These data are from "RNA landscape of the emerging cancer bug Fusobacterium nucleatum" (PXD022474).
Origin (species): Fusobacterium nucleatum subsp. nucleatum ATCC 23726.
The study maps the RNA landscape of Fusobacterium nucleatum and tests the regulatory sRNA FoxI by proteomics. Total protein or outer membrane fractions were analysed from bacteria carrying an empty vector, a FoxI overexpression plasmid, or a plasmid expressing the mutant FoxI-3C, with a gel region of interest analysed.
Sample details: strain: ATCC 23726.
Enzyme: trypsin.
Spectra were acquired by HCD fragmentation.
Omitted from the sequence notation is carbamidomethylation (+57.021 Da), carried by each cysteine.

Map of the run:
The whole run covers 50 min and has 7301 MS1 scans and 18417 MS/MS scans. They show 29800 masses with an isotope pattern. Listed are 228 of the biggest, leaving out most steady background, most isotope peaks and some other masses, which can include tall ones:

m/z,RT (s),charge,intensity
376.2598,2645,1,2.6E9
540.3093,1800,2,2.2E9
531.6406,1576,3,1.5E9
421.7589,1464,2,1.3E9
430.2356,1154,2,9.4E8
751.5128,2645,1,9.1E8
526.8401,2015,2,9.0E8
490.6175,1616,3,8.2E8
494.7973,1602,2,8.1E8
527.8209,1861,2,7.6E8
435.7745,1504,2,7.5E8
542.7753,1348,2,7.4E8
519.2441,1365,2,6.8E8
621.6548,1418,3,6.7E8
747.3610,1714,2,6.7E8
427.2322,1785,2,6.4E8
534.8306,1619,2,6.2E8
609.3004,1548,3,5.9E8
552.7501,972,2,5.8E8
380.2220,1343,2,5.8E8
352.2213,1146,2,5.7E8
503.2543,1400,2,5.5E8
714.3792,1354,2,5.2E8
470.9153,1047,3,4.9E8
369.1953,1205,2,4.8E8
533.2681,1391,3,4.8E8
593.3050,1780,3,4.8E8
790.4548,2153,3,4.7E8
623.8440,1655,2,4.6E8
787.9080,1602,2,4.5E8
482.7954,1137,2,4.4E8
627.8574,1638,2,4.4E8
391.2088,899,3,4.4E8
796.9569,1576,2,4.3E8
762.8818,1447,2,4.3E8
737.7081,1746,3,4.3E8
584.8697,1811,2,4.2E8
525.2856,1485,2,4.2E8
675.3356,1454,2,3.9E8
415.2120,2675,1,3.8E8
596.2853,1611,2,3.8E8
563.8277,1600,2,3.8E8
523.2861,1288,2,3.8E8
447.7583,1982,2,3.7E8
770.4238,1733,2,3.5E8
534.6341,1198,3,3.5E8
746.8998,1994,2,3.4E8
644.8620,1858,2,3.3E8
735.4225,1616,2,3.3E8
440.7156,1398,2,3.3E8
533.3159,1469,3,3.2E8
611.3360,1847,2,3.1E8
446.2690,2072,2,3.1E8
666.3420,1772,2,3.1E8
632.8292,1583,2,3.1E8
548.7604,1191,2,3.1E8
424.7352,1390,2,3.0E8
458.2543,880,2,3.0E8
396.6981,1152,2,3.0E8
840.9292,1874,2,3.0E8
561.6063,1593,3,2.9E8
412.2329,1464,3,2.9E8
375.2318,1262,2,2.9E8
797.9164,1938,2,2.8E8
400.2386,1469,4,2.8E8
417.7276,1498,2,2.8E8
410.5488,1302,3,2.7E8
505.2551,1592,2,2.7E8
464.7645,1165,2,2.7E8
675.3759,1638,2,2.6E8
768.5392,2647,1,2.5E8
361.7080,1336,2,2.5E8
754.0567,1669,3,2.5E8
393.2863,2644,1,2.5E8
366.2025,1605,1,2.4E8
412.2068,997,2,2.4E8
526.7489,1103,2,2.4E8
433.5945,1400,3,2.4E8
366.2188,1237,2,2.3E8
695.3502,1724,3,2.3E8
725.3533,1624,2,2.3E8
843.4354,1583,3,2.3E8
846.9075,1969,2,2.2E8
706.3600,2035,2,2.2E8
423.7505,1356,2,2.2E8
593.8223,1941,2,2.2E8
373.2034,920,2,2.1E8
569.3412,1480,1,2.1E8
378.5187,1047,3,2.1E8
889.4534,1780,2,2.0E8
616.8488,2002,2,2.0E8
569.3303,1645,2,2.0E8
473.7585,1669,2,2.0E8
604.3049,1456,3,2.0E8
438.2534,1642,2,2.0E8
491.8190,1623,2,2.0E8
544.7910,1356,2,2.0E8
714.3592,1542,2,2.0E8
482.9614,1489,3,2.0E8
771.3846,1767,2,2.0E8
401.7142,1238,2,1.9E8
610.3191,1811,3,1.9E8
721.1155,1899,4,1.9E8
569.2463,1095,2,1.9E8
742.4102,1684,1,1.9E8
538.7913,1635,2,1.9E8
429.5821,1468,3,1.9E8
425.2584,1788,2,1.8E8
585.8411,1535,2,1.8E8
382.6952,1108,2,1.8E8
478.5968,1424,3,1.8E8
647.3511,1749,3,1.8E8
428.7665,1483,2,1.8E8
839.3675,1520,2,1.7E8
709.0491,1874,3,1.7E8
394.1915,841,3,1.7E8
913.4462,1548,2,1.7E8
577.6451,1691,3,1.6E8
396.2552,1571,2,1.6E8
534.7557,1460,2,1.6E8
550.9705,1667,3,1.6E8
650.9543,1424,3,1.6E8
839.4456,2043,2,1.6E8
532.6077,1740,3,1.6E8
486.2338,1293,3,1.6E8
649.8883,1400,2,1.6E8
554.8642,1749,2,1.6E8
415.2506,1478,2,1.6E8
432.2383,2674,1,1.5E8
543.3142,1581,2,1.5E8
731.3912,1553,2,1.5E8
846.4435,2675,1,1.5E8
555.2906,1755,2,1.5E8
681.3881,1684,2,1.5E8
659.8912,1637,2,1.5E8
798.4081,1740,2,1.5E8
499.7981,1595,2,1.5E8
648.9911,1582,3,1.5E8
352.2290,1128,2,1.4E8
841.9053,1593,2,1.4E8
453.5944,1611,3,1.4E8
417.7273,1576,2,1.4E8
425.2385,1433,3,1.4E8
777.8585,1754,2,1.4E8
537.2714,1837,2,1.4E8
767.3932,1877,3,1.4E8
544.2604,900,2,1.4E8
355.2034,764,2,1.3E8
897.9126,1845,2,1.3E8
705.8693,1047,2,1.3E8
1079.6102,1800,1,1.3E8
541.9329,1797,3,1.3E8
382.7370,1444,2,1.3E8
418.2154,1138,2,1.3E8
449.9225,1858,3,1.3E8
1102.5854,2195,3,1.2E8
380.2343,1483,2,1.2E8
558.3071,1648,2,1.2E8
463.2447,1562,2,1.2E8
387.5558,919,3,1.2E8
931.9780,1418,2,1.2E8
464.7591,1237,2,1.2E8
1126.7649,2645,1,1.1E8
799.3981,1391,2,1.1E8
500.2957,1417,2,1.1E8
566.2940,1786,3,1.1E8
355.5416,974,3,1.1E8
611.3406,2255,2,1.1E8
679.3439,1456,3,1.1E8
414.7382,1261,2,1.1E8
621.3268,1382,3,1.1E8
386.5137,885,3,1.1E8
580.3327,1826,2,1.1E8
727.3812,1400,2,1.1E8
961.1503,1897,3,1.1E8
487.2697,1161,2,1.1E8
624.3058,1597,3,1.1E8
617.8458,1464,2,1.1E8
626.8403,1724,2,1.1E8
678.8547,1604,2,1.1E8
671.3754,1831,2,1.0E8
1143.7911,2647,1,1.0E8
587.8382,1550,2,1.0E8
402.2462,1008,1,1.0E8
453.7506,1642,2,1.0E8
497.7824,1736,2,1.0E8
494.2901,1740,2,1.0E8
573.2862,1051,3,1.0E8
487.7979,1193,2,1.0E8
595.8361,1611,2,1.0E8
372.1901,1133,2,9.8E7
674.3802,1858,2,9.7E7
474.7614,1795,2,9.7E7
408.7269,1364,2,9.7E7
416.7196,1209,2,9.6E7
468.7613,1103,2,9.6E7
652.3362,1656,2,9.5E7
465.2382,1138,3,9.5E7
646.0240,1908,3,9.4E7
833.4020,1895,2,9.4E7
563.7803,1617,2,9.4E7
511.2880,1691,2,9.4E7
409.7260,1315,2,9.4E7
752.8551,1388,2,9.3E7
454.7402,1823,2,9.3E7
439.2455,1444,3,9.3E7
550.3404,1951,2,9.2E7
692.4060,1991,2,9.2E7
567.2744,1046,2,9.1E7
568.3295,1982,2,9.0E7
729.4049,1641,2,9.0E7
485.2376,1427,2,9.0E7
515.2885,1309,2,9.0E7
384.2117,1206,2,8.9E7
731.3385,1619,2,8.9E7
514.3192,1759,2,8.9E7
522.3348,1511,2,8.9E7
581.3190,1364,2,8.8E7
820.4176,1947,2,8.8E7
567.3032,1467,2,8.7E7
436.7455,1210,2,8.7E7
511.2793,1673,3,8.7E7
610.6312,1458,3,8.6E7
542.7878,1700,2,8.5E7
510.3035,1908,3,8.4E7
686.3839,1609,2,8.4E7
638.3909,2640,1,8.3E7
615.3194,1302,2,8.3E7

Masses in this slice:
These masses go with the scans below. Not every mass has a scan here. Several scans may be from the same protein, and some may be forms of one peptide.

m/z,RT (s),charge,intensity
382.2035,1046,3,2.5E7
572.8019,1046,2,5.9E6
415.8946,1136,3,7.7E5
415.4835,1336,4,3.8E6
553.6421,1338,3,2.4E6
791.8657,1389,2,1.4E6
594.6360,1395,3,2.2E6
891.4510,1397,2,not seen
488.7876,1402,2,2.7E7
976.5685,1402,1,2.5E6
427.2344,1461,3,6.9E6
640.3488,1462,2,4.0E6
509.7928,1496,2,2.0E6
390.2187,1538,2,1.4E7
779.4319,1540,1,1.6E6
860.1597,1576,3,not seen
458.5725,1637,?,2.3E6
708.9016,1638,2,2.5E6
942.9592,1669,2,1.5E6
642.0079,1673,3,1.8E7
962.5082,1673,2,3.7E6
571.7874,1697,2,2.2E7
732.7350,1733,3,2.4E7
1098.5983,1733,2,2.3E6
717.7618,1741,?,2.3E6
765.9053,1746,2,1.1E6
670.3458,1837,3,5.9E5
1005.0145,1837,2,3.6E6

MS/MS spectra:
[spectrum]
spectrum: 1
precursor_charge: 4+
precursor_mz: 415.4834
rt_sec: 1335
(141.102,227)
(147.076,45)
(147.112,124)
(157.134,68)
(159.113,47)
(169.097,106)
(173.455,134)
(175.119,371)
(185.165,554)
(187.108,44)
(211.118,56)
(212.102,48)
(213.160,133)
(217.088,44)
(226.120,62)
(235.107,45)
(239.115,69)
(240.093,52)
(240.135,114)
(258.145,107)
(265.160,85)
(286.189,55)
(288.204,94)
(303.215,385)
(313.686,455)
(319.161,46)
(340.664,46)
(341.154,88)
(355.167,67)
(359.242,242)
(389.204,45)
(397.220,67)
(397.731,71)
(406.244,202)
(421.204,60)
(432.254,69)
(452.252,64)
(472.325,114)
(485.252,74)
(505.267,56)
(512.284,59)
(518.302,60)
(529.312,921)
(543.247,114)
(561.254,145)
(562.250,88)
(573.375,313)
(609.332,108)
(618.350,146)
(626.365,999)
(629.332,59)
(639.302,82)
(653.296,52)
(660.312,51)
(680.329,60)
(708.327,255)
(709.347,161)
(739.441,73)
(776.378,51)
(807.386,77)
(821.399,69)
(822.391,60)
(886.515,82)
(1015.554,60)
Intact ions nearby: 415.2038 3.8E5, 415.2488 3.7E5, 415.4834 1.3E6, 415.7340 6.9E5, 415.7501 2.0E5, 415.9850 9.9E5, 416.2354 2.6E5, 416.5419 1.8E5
Explained peaks: 175.119 = y1 +R, 303.215 = y2 +K, 432.254 = y3 +E, 529.312 = y4 +P, 265.160 = y4++, 626.365 = y5 +P, 313.686 = y5++, 739.441 = y6 +L, 886.515 = y7 +F, 1015.554 = y8 +E, 213.160 = b2 +LV, 286.189 = y2-NH3, 512.284 = y4-NH3, 609.332 = y5-NH3, 185.165 = a2, 159.113 = internal-VS-CO, 169.097 = internal-VS-H2O, 187.108 = internal-VS, 240.135 = internal-EK-H2O, 258.145 = internal-EK, 452.252 = internal-PPEK
Peptide call: LVSSEKEFLPPEKR
Probability correct: 99%

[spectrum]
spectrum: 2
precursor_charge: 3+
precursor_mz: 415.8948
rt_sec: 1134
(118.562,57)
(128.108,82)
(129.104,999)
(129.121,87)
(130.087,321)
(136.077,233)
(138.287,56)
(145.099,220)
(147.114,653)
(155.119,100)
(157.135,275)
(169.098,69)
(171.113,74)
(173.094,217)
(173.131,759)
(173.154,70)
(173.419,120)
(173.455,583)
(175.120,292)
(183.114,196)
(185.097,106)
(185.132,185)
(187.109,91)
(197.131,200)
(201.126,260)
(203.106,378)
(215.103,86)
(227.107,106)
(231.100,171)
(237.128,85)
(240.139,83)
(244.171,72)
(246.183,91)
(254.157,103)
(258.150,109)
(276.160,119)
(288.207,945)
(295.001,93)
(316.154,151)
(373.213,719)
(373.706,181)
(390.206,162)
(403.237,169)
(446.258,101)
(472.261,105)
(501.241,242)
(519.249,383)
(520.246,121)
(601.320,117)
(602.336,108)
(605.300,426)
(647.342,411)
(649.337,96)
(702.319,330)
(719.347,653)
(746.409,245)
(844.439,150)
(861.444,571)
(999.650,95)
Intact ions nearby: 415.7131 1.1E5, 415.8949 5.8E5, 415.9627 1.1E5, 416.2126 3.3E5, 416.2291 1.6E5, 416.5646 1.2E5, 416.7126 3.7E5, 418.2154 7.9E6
Explained peaks: 147.114 = y1 +K, 276.160 = y2 +E, 390.206 = y3 +N, 519.249 = y4 +E, 647.342 = y5 +K, 746.409 = y6 +V, 373.706 = y6++, 861.444 = y7 +D, 185.132 = b2 +IA, 129.104 = y1-H2O, 130.087 = y1-NH3, 258.150 = y2-H2O, 501.241 = y4-H2O, 157.135 = a2, 316.154 = internal-TVD
Peptide call: IATVDVKENEK
Probability correct: 99%

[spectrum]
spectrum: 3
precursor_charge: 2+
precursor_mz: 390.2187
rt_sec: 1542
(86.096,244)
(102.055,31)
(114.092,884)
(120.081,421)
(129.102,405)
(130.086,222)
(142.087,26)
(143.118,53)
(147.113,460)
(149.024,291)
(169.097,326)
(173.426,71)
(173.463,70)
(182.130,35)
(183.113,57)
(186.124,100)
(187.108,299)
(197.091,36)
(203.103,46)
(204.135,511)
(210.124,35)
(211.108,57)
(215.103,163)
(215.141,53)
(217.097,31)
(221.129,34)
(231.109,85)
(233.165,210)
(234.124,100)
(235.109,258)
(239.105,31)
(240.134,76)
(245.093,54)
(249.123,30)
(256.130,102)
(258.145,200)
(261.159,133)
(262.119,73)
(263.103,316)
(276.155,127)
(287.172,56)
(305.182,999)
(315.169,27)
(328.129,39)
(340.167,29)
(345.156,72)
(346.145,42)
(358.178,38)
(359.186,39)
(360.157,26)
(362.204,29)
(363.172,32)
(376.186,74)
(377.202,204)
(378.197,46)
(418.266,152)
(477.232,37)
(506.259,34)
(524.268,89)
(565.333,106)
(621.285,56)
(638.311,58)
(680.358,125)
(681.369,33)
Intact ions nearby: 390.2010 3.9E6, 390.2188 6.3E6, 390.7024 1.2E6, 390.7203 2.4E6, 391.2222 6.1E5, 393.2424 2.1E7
Explained peaks: 147.113 = y1 +K, 204.135 = y2 +G, 305.182 = y3 +T, 418.266 = y4 +I, 565.333 = y5 +F, 680.358 = y6 +D, 215.103 = b2 +VD, 129.102 = y1-H2O, 130.086 = y1-NH3, 186.124 = y2-H2O, 287.172 = y3-H2O, 197.091 = b2-H2O, 187.108 = a2, 215.141 = internal-IT, 233.165 = internal-FI-CO, 235.109 = internal-DF-CO, 261.159 = internal-FI, 263.103 = internal-DF, 376.186 = internal-DFI, 477.232 = internal-DFIT, 86.096 = imm(L/I), 120.081 = imm(F)
Peptide call: VDFITGK
Probability correct: 99%

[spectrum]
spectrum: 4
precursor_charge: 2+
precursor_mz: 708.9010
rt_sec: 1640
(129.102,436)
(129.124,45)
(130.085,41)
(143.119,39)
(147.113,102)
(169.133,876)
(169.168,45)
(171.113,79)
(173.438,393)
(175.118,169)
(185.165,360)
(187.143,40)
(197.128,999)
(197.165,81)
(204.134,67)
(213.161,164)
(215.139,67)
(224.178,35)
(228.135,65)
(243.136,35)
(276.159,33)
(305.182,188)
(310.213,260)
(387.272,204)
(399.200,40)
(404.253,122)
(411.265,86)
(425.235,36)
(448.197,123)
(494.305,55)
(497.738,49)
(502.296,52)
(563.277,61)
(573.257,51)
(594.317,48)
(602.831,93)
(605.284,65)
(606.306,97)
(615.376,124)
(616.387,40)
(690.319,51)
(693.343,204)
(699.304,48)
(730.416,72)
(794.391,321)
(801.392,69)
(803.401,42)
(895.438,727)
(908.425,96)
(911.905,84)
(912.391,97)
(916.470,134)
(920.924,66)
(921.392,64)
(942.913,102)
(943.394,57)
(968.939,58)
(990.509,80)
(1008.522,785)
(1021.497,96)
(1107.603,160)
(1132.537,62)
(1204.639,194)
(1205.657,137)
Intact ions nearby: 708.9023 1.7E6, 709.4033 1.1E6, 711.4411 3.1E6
Explained peaks: 147.113 = y1 +K, 204.134 = y2 +G, 305.182 = y3 +T, 404.253 = y4 +V, 606.306 = y6 +SD, 693.343 = y7 +S, 794.391 = y8 +T, 895.438 = y9 +T, 1008.522 = y10 +I, 1107.603 = y11 +V, 1204.639 = y12 +P, 602.831 = y12++, 213.161 = b2 +LV, 310.213 = b3 +P, 129.102 = y1-H2O, 130.085 = y1-NH3, 990.509 = y10-H2O, 594.317 = y12-NH3++, 185.165 = a2, 169.133 = internal-VP-CO, 187.143 = internal-IT-CO, 197.128 = internal-VP, 215.139 = internal-IT
Peptide call: LVPVITTSSDVTGK
Probability correct: 99%

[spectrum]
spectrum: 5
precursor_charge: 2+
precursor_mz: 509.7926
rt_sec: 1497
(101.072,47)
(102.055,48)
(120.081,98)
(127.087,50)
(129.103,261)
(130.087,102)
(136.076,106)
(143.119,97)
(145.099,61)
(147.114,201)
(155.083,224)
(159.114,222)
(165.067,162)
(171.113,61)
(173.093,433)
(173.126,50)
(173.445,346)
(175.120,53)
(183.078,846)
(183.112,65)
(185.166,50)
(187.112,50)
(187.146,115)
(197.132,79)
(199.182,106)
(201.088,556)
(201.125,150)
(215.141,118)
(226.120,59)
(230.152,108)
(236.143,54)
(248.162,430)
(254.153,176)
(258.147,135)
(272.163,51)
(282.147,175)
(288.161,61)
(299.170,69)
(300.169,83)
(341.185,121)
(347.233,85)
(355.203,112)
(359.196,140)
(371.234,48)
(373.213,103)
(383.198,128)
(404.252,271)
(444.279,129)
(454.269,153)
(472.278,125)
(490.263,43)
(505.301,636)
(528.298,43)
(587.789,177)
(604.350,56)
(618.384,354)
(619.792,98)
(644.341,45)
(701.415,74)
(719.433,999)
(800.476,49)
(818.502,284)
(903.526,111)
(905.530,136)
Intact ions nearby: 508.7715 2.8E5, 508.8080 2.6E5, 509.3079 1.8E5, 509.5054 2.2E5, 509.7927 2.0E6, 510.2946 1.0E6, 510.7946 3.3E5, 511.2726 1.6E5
Explained peaks: 147.114 = y1 +K, 248.162 = y2 +T, 347.233 = y3 +V, 404.252 = y4 +G, 505.301 = y5 +T, 618.384 = y6 +I, 719.433 = y7 +T, 818.502 = y8 +V, 905.530 = y9 +S, 201.088 = b2 +(+42.01)-AS, 129.103 = y1-H2O, 130.087 = y1-NH3, 230.152 = y2-H2O, 701.415 = y7-H2O, 183.078 = b2-H2O, 282.147 = b3-H2O, 383.198 = b4-H2O, 173.093 = a2, 272.163 = a3, 183.112 = internal-VT-H2O, 187.146 = internal-TI-CO, 201.125 = internal-VT, 215.141 = internal-TI, 258.147 = internal-TGV, 359.196 = internal-TGVT, 371.234 = internal-ITGV, 373.213 = internal-TITG
Peptide call: (+42.01)-ASVTITGVTK
Probability correct: 99%

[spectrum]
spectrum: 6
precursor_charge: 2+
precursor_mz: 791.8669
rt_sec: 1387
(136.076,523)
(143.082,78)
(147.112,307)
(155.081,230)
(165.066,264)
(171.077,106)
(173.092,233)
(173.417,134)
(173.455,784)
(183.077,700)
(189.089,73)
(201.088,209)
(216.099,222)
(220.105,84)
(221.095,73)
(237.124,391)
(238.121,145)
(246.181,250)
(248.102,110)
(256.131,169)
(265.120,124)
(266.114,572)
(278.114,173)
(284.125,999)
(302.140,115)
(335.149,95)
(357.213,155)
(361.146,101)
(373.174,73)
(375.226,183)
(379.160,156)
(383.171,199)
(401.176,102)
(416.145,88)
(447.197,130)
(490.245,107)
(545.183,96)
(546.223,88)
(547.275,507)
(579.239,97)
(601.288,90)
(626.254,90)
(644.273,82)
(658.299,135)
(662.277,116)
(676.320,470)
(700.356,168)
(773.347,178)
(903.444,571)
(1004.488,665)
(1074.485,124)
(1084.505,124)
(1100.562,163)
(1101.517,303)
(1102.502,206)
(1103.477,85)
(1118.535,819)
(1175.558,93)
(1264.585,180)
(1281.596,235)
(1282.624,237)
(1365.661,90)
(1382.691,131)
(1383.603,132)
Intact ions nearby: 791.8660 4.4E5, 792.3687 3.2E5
Explained peaks: 147.112 = y1 +K, 246.181 = y2 +V, 375.226 = y3 +E, 490.245 = y4 +D, 547.275 = y5 +G, 676.320 = y6 +E, 903.444 = y8 +LN, 1004.488 = y9 +T, 1118.535 = y10 +N, 1281.596 = y11 +Y, 201.088 = b2 +(+42.01)-AS, 302.140 = b3 +T, 579.239 = b5 +YN, 357.213 = y3-H2O, 658.299 = y6-H2O, 1101.517 = y10-NH3, 1264.585 = y11-NH3, 183.077 = b2-H2O, 284.125 = b3-H2O, 662.277 = b6-H2O, 173.092 = a2, 171.077 = internal-ST-H2O, 189.089 = internal-ST, 216.099 = internal-NT, 237.124 = internal-TY-CO, 265.120 = internal-TY, 278.114 = internal-YN, 379.160 = internal-TYN, 416.145 = internal-NEGD, 136.076 = imm(Y)
Peptide call: (+42.01)-ASTYNTLNEGDEVK
Probability correct: 90%

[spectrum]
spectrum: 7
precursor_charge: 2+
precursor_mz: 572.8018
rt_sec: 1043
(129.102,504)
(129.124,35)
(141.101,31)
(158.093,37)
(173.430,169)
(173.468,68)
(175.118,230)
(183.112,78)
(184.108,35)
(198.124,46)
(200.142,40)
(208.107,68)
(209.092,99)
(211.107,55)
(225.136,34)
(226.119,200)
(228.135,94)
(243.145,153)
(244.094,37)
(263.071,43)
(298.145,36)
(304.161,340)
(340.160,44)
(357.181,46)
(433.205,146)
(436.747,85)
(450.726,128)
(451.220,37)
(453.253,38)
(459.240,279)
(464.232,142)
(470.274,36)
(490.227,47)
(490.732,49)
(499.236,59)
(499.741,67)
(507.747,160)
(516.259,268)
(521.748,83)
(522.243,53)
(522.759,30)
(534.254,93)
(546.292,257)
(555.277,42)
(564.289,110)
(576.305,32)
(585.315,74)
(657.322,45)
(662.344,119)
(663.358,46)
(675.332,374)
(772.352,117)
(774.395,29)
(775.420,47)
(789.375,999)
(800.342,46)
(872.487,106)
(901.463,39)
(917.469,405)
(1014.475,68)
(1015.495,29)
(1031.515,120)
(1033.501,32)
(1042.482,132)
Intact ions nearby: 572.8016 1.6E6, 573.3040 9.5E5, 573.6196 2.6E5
Explained peaks: 175.118 = y1 +R, 304.161 = y2 +E, 433.205 = y3 +E, 546.292 = y4 +I, 675.332 = y5 +E, 789.375 = y6 +N, 917.469 = y7 +K, 459.240 = y7++, 1031.515 = y8 +N, 516.259 = y8++, 228.135 = b2 +IN, 470.274 = b4 +KN, 158.093 = y1-NH3, 657.322 = y5-H2O, 772.352 = y6-NH3, 450.726 = y7-NH3++, 507.747 = y8-NH3++, 211.107 = b2-NH3, 200.142 = a2, 564.289 = p-NH3++, 243.145 = internal-NK, 244.094 = internal-NE
Peptide call: INKNEIEER
Probability correct: 99%

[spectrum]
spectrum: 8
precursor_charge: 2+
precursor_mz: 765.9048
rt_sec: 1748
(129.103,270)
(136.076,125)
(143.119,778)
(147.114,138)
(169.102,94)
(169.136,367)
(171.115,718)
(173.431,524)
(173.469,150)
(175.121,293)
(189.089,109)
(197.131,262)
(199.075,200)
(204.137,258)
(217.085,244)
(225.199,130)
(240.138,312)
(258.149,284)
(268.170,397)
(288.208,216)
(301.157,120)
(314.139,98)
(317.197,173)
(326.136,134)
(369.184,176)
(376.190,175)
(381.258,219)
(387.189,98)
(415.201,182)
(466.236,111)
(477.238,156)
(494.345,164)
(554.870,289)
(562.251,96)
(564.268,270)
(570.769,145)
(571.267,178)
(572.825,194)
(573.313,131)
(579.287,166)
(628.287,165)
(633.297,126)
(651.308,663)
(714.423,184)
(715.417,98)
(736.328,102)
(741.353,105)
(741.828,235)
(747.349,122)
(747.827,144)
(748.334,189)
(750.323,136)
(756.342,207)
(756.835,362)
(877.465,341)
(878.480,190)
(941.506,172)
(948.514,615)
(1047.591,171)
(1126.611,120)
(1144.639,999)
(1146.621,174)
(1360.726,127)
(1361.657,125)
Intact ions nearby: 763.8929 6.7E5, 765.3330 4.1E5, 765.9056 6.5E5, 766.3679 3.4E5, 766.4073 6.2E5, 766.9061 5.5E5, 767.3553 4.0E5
Explained peaks: 147.114 = y1 +K, 204.137 = y2 +G, 376.190 = y4 +GN(+0.98), 477.238 = y5 +T, 564.268 = y6 +S, 651.308 = y7 +S, 877.465 = y9 +LL, 948.514 = y10 +A, 1047.591 = y11 +V, 1144.639 = y12 +P, 572.825 = y12++, 1360.726 = y14 +SE, 171.115 = b2 +AV, 258.149 = b3 +S, 387.189 = b4 +E, 129.103 = y1-H2O, 301.157 = y3-H2O, 633.297 = y7-H2O, 747.349 = y8-NH3, 1126.611 = y12-H2O, 240.138 = b3-H2O, 369.184 = b4-H2O, 466.236 = b5-H2O, 143.119 = a2, 268.170 = internal-PVA, 314.139 = internal-SEP
Peptide call: AVSEPVALLSSTGN(+0.98)GK
Probability correct: 95%

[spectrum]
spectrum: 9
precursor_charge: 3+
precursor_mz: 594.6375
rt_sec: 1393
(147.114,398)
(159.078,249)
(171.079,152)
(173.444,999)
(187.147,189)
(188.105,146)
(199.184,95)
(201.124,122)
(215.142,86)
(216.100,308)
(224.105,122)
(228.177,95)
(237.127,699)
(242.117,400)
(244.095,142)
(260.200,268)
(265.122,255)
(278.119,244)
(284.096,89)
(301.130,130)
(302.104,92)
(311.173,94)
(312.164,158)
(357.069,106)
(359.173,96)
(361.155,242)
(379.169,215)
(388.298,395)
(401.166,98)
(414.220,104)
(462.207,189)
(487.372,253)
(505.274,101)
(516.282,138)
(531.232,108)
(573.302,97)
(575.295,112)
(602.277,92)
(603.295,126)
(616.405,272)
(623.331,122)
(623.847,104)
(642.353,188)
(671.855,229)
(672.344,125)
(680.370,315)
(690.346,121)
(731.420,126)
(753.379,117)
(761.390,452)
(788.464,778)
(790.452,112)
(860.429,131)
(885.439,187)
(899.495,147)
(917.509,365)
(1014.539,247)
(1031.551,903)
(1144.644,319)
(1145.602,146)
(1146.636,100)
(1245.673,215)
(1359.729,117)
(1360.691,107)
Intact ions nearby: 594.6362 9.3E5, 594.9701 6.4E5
Explained peaks: 147.114 = y1 +K, 260.200 = y2 +I, 388.298 = y3 +K, 487.372 = y4 +V, 616.405 = y5 +E, 788.464 = y7 +GD, 917.509 = y8 +E, 1031.551 = y9 +N, 516.282 = y9++, 1144.644 = y10 +L, 1245.673 = y11 +T, 623.331 = y11++, 1359.729 = y12 +N, 680.370 = y12++, 159.078 = b2 +AS, 899.495 = y8-H2O, 1014.539 = y9-NH3, 671.855 = y12-NH3++, 753.379 = y13-NH3++, 242.117 = b3-H2O, 302.104 = internal-EGD, 361.155 = internal-TYN-H2O, 379.169 = internal-TYN
Peptide call: ASTYNTLNEGDEVKIK
Probability correct: 99%

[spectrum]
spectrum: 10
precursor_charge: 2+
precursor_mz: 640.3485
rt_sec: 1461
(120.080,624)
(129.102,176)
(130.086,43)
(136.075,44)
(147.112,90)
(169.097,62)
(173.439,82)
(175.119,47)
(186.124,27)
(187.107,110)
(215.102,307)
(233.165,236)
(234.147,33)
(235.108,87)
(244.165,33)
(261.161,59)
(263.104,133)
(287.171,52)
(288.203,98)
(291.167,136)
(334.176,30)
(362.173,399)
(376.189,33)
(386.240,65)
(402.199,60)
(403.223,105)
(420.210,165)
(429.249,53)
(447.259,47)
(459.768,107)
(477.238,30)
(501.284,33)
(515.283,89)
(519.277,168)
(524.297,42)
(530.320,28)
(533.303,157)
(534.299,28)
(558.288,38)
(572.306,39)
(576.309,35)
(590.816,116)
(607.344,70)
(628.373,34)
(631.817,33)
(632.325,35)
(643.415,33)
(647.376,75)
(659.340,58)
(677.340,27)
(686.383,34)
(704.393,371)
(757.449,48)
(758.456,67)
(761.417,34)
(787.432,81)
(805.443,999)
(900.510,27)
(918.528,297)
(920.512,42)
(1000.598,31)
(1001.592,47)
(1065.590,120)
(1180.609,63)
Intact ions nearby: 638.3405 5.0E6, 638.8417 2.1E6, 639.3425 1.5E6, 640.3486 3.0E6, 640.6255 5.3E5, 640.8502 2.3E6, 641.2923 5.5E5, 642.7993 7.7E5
Against scan 3, the neutral mass is about 500.26 Da heavier. The peaks in common include that scan's b2 and y1. Shifted by that mass: scan 3's y2 to 704.393 (y7 here), y3 to 805.443 (y8 here), y4 to 918.528 (y9 here), y5 to 1065.590 (y10 here), y6 to 1180.609 (y11 here).
Explained peaks: 147.112 = y1 +K, 234.147 = y2 +S, 291.167 = y3 +G, 420.210 = y4 +E, 519.277 = y5 +V, 647.376 = y6 +K, 704.393 = y7 +G, 805.443 = y8 +T, 403.223 = y8++, 918.528 = y9 +I, 459.768 = y9++, 1065.590 = y10 +F, 533.303 = y10++, 1180.609 = y11 +D, 590.816 = y11++, 215.102 = b2 +VD, 362.173 = b3 +F, 576.309 = b5 +IT, 761.417 = b7 +GK, 129.102 = y1-H2O, 130.086 = y1-NH3, 402.199 = y4-H2O, 686.383 = y7-H2O, 787.432 = y8-H2O, 900.510 = y9-H2O, 524.297 = y10-H2O++, 558.288 = b5-H2O, 187.107 = a2, 334.176 = a3, 186.124 = internal-GK, 233.165 = internal-FI-CO, 235.108 = internal-DF-CO, 261.161 = internal-FI, 263.104 = internal-DF, 287.171 = internal-TGK, 376.189 = internal-DFI, 386.240 = internal-TGKV, 477.238 = internal-DFIT, 120.080 = imm(F)
Peptide call: VDFITGKVEGSK
Probability correct: 99%

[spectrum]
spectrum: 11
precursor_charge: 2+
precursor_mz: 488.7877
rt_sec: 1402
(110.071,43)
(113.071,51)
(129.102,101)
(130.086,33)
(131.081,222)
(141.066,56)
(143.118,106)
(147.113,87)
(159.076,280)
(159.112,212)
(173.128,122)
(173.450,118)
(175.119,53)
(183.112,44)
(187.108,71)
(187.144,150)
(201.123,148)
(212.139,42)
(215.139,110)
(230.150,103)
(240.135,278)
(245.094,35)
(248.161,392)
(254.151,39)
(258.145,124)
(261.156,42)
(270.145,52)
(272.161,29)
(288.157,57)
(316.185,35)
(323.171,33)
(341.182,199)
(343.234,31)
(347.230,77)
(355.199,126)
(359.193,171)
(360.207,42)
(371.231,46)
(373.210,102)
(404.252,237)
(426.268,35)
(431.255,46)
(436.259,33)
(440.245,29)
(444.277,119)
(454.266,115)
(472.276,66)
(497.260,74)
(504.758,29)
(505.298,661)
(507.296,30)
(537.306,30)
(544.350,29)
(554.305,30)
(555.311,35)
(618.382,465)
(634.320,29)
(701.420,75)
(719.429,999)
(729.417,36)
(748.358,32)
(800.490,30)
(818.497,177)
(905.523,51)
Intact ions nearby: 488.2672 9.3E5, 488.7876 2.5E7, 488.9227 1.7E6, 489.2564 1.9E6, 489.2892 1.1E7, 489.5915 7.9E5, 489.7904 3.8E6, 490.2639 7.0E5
Against scan 5, the neutral mass is about 42.01 Da lighter. Recurring here: scan 5's y2, y3, y4, y5, y6, y7, y8 and y9. Shifted by that mass: that scan's b2 to 159.076.
Explained peaks: 147.113 = y1 +K, 248.161 = y2 +T, 347.230 = y3 +V, 404.252 = y4 +G, 505.298 = y5 +T, 618.382 = y6 +I, 719.429 = y7 +T, 818.497 = y8 +V, 905.523 = y9 +S, 159.076 = b2 +AS, 258.145 = b3 +V, 359.193 = b4 +T, 472.276 = b5 +I, 729.417 = b8 +TGV, 129.102 = y1-H2O, 130.086 = y1-NH3, 701.420 = y7-H2O, 800.490 = y8-H2O, 141.066 = b2-H2O, 240.135 = b3-H2O, 341.182 = b4-H2O, 454.266 = b5-H2O, 555.311 = b6-H2O, 131.081 = a2, 230.150 = a3, 159.112 = internal-SV-CO, 173.128 = internal-VT-CO, 183.112 = internal-VT-H2O, 187.108 = internal-SV, 187.144 = internal-TI-CO, 201.123 = internal-VT, 215.139 = internal-TI, 254.151 = internal-ITG-H2O, 270.145 = internal-SVT-H2O, 272.161 = internal-ITG, 288.157 = internal-SVT, 316.185 = internal-TIT, 371.231 = internal-ITGV, 373.210 = internal-TITG
Peptide call: ASVTITGVTK
Probability correct: 99%

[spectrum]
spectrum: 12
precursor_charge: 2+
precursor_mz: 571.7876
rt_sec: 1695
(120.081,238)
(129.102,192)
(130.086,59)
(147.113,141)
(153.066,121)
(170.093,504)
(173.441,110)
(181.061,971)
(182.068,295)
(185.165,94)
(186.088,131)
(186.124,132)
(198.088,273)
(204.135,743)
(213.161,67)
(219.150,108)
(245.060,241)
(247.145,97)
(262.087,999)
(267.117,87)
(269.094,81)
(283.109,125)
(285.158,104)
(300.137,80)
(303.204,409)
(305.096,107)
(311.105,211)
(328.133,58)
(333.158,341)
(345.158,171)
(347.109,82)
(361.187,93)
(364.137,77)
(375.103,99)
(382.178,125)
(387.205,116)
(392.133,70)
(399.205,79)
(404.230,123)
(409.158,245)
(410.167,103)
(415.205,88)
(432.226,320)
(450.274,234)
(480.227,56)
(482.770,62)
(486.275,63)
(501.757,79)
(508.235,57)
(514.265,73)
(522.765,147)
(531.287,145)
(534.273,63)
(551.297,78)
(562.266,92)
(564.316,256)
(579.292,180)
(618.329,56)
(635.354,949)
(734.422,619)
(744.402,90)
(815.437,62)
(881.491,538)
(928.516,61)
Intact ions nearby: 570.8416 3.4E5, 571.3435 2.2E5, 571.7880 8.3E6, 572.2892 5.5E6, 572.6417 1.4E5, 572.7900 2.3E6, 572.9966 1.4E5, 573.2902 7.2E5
Explained peaks: 147.113 = y1 +K, 204.135 = y2 +G, 303.204 = y3 +V, 450.274 = y4 +F, 564.316 = y5 +N, 635.354 = y6 +A, 734.422 = y7 +V, 881.491 = y8 +F, 262.087 = b2 +NM(+15.99), 409.158 = b3 +F, 129.102 = y1-H2O, 130.086 = y1-NH3, 186.124 = y2-H2O, 618.329 = y6-NH3, 198.088 = b2-CH4SO, 245.060 = b2-NH3, 345.158 = b3-CH4SO, 392.133 = b3-NH3, 186.088 = internal-AN, 219.150 = internal-FV-CO, 247.145 = internal-FV, 285.158 = internal-VAN, 333.158 = internal-ANF, 361.187 = internal-NFV, 432.226 = internal-FVAN, 120.081 = imm(F)
Peptide call: NM(+15.99)FVANFVGK
Probability correct: 99%

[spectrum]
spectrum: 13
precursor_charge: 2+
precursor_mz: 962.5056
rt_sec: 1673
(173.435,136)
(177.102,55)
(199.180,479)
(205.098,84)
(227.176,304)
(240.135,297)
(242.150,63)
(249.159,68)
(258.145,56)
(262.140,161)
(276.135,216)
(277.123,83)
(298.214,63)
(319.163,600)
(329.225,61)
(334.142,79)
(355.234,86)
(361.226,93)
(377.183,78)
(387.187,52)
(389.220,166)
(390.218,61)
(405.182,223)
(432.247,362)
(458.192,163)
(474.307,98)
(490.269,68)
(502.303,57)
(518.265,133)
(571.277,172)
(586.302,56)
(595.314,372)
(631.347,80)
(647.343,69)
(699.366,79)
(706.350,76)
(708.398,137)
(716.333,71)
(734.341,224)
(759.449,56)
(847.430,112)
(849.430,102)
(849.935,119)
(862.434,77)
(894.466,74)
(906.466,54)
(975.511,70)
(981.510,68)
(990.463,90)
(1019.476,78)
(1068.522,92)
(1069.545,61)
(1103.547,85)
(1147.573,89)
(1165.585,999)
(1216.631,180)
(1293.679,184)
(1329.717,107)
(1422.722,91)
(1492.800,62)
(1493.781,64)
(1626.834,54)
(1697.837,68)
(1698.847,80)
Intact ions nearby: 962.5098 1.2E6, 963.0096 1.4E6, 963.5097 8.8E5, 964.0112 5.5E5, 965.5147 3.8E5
Explained peaks: 262.140 = y2 +DK, 319.163 = y3 +G, 432.247 = y4 +I, 595.314 = y5 +Y, 708.398 = y6 +I, 894.466 = y8 +GE, 981.510 = y9 +S, 1068.522 = y10 +S, 1165.585 = y11 +P, 1293.679 = y12 +K, 647.343 = y12++, 1422.722 = y13 +E, 1626.834 = y15 +GF, 1697.837 = y16 +A, 849.430 = y16++, 227.176 = b2 +LI, 298.214 = b3 +A, 355.234 = b4 +G, 502.303 = b5 +F, 631.347 = b6 +E, 759.449 = b7 +K, 1216.631 = b12, 1329.717 = b13 +I, 1492.800 = b14 +Y, 1147.573 = y11-H2O, 199.180 = a2, 177.102 = internal-GF-CO, 205.098 = internal-GF, 240.135 = internal-EK-H2O, 242.150 = internal-IAG, 258.145 = internal-EK, 276.135 = internal-AGF, 334.142 = internal-GFE, 387.187 = internal-SGEI, 389.220 = internal-IAGF, 405.182 = internal-AGFE, 458.192 = internal-PSSGE, 571.277 = internal-PSSGEI, 849.935 = y16++ isotope, 1698.847 = y16 isotope
Peptide call: LIAGFEKPSSGEIYIGDK
Probability correct: 99%

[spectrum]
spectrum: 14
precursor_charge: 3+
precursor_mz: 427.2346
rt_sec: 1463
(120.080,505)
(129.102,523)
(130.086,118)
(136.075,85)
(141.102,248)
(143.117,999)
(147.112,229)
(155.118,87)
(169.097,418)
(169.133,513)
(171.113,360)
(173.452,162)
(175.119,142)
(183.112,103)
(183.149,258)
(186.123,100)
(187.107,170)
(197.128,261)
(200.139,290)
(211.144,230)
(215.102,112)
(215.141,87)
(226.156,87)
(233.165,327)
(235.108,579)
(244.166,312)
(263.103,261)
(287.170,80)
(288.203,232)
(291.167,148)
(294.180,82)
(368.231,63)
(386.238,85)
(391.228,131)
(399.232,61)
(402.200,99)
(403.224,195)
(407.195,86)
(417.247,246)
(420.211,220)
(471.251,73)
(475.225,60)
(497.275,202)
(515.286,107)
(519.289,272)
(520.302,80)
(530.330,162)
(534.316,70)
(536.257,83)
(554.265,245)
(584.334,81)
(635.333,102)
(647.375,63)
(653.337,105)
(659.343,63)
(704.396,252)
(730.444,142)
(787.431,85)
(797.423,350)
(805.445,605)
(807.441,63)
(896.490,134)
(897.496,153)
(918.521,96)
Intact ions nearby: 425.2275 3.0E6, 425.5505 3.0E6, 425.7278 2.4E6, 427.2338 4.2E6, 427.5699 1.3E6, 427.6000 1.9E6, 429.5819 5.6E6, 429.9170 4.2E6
The same neutral mass as scan 10, at another charge and at about the same time. Recurring here: that scan's y1, y3, y4, y6, y7, y8, y8++ and y9.
Explained peaks: 147.112 = y1 +K, 291.167 = y3 +GS, 420.211 = y4 +E, 647.375 = y6 +KV, 704.396 = y7 +G, 805.445 = y8 +T, 403.224 = y8++, 918.521 = y9 +I, 215.102 = b2 +VD, 129.102 = y1-H2O, 130.086 = y1-NH3, 402.200 = y4-H2O, 787.431 = y8-H2O, 187.107 = a2, 287.170 = internal-TGK, 386.238 = internal-TGKV, 120.080 = imm(F)
Peptide call: VDFITGKVEGSK
Probability correct: 99%

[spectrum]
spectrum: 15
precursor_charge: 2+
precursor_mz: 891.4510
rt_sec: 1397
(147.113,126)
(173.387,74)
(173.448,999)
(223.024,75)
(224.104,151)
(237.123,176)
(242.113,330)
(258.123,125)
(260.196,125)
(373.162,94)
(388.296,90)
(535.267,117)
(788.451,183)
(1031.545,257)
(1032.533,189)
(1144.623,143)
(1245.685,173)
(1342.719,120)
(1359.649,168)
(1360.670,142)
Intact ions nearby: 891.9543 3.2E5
Same neutral mass as scan 9, at another charge and at about the same time. Recurring here: scan 9's y1, y2, y3, y7, y9, y10 and y11.
Explained peaks: 147.113 = y1 +K, 260.196 = y2 +I, 388.296 = y3 +K, 788.451 = y7, 1031.545 = y9 +NE, 1144.623 = y10 +L, 1245.685 = y11 +T, 242.113 = b3-H2O
Peptide call: ASTYNTLNEGDEVKIK
Probability correct: 90%

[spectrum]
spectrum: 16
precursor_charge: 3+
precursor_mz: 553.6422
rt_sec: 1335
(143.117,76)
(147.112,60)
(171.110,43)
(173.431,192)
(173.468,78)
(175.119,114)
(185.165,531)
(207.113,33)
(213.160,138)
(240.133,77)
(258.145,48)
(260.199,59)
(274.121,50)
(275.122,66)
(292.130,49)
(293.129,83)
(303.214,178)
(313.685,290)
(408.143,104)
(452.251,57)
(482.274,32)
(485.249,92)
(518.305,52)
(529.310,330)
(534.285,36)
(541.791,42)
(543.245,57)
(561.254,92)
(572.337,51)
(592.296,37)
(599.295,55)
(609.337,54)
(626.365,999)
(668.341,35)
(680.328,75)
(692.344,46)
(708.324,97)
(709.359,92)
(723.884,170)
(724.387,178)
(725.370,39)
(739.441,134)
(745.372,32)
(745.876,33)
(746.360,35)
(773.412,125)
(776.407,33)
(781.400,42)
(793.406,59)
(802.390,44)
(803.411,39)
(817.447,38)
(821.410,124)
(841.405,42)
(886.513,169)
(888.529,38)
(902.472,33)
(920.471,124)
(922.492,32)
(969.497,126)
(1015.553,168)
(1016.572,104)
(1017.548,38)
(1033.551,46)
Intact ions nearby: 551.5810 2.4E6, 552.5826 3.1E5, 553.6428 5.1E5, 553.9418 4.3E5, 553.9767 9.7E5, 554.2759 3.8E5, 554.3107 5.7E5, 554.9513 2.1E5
Same neutral mass as scan 1, in a different charge state and at about the same time. Shared peaks include scan 1's y1, y2, y4, y5, y5++, y6, y7 and y8.
Explained peaks: 175.119 = y1 +R, 303.214 = y2 +K, 529.310 = y4 +PE, 626.365 = y5 +P, 313.685 = y5++, 739.441 = y6 +L, 886.513 = y7 +F, 1015.553 = y8 +E, 572.337 = y9++ +K, 723.884 = y12++ +SSE, 213.160 = b2 +LV, 773.412 = b7, 920.471 = b8 +F, 1033.551 = b9 +L, 609.337 = y5-NH3, 902.472 = b8-H2O, 185.165 = a2, 240.133 = internal-EK-H2O, 258.145 = internal-EK, 452.251 = internal-PPEK, 724.387 = y12++ isotope
Peptide call: LVSSEKEFLPPEKR
Probability correct: 99%

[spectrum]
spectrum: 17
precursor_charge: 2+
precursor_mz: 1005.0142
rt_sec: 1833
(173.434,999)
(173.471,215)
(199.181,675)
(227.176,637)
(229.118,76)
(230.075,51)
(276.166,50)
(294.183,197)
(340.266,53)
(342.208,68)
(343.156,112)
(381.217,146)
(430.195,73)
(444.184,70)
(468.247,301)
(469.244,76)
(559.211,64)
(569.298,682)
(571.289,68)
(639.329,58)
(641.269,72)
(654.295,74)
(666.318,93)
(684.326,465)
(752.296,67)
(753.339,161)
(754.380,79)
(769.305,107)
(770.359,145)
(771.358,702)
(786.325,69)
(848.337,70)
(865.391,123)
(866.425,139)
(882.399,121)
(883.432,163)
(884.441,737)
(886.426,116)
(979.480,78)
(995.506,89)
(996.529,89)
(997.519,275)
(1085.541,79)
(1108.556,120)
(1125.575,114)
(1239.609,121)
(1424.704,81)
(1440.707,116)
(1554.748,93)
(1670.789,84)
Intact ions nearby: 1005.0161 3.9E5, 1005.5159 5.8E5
Explained peaks: 294.183 = y2 +FK, 381.217 = y3 +S, 468.247 = y4 +S, 569.298 = y5 +T, 684.326 = y6 +N(+0.98), 771.358 = y7 +S, 997.519 = y9 +IL, 1239.609 = y11 +NQ, 1554.748 = y14 +NSN, 227.176 = b2 +IL, 340.266 = b3 +L, 884.441 = b8, 1125.575 = b10 +QI, 1440.707 = b13 +LSN(+0.98), 666.318 = y6-H2O, 753.339 = y7-H2O, 883.432 = y16-NH3++, 639.329 = b6-NH3, 866.425 = b8-H2O, 1108.556 = b10-NH3, 199.181 = a2, 229.118 = internal-LD, 430.195 = internal-LDNS, 444.184 = internal-SNNQ
Peptide call: ILLDNSNNQILSN(+0.98)TSSFK
Probability correct: 99%

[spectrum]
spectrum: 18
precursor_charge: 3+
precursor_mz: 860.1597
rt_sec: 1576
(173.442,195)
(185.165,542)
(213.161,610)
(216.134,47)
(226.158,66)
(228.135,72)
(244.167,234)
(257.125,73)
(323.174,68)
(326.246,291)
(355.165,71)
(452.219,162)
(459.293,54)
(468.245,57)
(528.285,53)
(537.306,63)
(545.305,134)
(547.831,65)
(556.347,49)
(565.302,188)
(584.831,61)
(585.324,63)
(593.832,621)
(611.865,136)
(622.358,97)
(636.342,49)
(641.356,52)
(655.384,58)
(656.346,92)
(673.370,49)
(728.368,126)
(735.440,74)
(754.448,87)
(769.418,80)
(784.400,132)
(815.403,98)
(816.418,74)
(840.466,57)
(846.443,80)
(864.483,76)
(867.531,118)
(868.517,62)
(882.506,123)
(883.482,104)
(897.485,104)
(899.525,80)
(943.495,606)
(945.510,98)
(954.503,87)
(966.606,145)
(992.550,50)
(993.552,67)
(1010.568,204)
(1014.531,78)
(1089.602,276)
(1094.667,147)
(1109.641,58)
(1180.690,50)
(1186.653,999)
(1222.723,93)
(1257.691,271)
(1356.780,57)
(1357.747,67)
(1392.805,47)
Explained peaks: 244.167 = y2 +PK, 459.293 = y4 +SK, 622.358 = y5 +Y, 735.440 = y6 +I, 864.483 = y7 +E, 992.550 = y8 +Q, 1089.602 = y9 +P, 545.305 = y9++, 1186.653 = y10 +P, 593.832 = y10++, 1257.691 = y11 +A, 1356.780 = y12 +V, 213.161 = b2 +IV, 326.246 = b3 +L, 867.531 = b8, 966.606 = b9 +V, 1094.667 = b10 +Q, 547.831 = b10++, 1222.723 = b11 +Q, 611.865 = b11++, 1392.805 = b13 +VA, 226.158 = y2-H2O, 584.831 = y10-H2O++, 585.324 = y10-NH3++, 185.165 = a2, 216.134 = internal-SK, 228.135 = internal-IN, 257.125 = internal-QQ, 323.174 = internal-PPQ, 355.165 = internal-PQE, 452.219 = internal-PPQE, 468.245 = internal-PQEI, 565.302 = internal-PPQEI, 728.368 = internal-PPQEIY
Peptide call: IVLINKGEVQQVAPPQEIYSKPK
Probability correct: 99%

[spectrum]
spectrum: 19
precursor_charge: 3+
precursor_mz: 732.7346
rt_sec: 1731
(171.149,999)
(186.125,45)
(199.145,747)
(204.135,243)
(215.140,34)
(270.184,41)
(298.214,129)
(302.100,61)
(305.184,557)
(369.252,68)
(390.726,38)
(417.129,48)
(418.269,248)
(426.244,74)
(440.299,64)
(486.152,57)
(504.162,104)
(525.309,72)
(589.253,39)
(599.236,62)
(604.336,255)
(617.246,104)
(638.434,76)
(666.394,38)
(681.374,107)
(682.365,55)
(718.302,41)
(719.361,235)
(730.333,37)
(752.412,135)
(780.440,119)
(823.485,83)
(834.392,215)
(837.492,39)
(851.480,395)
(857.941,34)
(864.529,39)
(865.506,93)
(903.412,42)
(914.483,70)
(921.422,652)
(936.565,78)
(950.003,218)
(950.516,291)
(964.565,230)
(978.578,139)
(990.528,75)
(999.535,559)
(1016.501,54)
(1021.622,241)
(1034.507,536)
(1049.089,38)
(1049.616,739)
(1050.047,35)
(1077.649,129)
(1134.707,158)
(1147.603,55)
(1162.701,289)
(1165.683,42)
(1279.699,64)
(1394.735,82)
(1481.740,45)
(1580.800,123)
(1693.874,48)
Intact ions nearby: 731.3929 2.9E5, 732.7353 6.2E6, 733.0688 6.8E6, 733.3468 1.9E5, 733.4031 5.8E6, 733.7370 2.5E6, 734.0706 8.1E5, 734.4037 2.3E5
Explained peaks: 204.135 = y2 +GK, 305.184 = y3 +T, 418.269 = y4 +I, 604.336 = y6 +GE, 719.361 = y7 +D, 834.392 = y8 +D, 921.422 = y9 +S, 1034.507 = y10 +L, 857.941 = y16++, 914.483 = y17++ +I, 950.003 = y18++ +A, 999.535 = y19++ +V, 199.145 = b2 +VV, 298.214 = b3 +V, 369.252 = b4 +A, 638.434 = b6 +IR, 864.529 = b8 +PE, 978.578 = b9 +N, 1049.616 = b10 +A, 525.309 = b10++, 1162.701 = b11 +I, 186.125 = y2-H2O, 903.412 = y9-H2O, 1016.501 = y10-H2O, 990.528 = y19-H2O++, 171.149 = a2, 1021.622 = a10, 1134.707 = a11, 215.140 = internal-IT, 270.184 = internal-VVA, 302.100 = internal-DGE, 417.129 = internal-DDGE, 440.299 = internal-VAIR
Peptide call: VVVAIRPENAILSDDGEITGK
Probability correct: 99%

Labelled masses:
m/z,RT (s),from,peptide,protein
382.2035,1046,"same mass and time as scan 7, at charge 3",INKNEIEER,"ABC transporter, ATP-binding protein (D5RA84)"
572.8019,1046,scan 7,INKNEIEER,"ABC transporter, ATP-binding protein (D5RA84)"
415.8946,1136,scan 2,IATVDVKENEK,CbiG (D5R9Z4)
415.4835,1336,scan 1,LVSSEKEFLPPEKR,"ABC transporter, ATP-binding protein (D5RA84)"
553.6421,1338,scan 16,LVSSEKEFLPPEKR,"ABC transporter, ATP-binding protein (D5RA84)"
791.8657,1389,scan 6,(+42.01)-ASTYNTLNEGDEVK,"ABC transporter, ATP-binding protein (D5RA84)"
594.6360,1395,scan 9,ASTYNTLNEGDEVKIK,"ABC transporter, ATP-binding protein (D5RA84)"
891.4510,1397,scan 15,ASTYNTLNEGDEVKIK,"ABC transporter, ATP-binding protein (D5RA84)"
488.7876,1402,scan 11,ASVTITGVTK,"ABC transporter, ATP-binding protein (D5RA84)"
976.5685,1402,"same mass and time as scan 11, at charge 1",ASVTITGVTK,"ABC transporter, ATP-binding protein (D5RA84)"
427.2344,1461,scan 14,VDFITGKVEGSK,"ABC transporter, ATP-binding protein (D5RA84)"
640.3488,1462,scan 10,VDFITGKVEGSK,"ABC transporter, ATP-binding protein (D5RA84)"
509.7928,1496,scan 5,(+42.01)-ASVTITGVTK,"ABC transporter, ATP-binding protein (D5RA84)"
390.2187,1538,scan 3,VDFITGK,"ABC transporter, ATP-binding protein (D5RA84)"
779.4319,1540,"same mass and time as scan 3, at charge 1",VDFITGK,"ABC transporter, ATP-binding protein (D5RA84)"
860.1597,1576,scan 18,IVLINKGEVQQVAPPQEIYSKPK,"ABC transporter, ATP-binding protein (D5RA84)"
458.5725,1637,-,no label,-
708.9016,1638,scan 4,LVPVITTSSDVTGK,CbiG (D5R9Z4)
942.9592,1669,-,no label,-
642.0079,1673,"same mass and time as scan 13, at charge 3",LIAGFEKPSSGEIYIGDK,"ABC transporter, ATP-binding protein (D5RA84)"
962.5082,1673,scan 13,LIAGFEKPSSGEIYIGDK,"ABC transporter, ATP-binding protein (D5RA84)"
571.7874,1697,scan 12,NM(+15.99)FVANFVGK,"ABC transporter, ATP-binding protein (D5RA84)"
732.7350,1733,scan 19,VVVAIRPENAILSDDGEITGK,"ABC transporter, ATP-binding protein (D5RA84)"
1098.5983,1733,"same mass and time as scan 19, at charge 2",VVVAIRPENAILSDDGEITGK,"ABC transporter, ATP-binding protein (D5RA84)"
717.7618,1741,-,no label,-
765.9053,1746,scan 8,AVSEPVALLSSTGN(+0.98)GK,CbiG (D5R9Z4)
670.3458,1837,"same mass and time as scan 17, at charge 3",ILLDNSNNQILSN(+0.98)TSSFK,"ABC transporter, ATP-binding protein (D5RA84)"
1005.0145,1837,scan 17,ILLDNSNNQILSN(+0.98)TSSFK,"ABC transporter, ATP-binding protein (D5RA84)"

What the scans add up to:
- Scans 1, 3, 5, 6, 7, 9, 10, 11, 12, 13, 14, 15, 16, 17, 18 and 19: 12 peptides of ABC transporter, ATP-binding protein (HMPREF0397_0119, D5RA84). These scans cover residues 2-11, 48-79, 109-117, 208-270, 273-293 and 322-337 of its 356 residues.
- Scans 2, 4 and 8: 3 peptides of CbiG (HMPREF0397_0029, D5R9Z4). These scans cover residues 125-138, 245-255 and 297-312 of its 337 residues.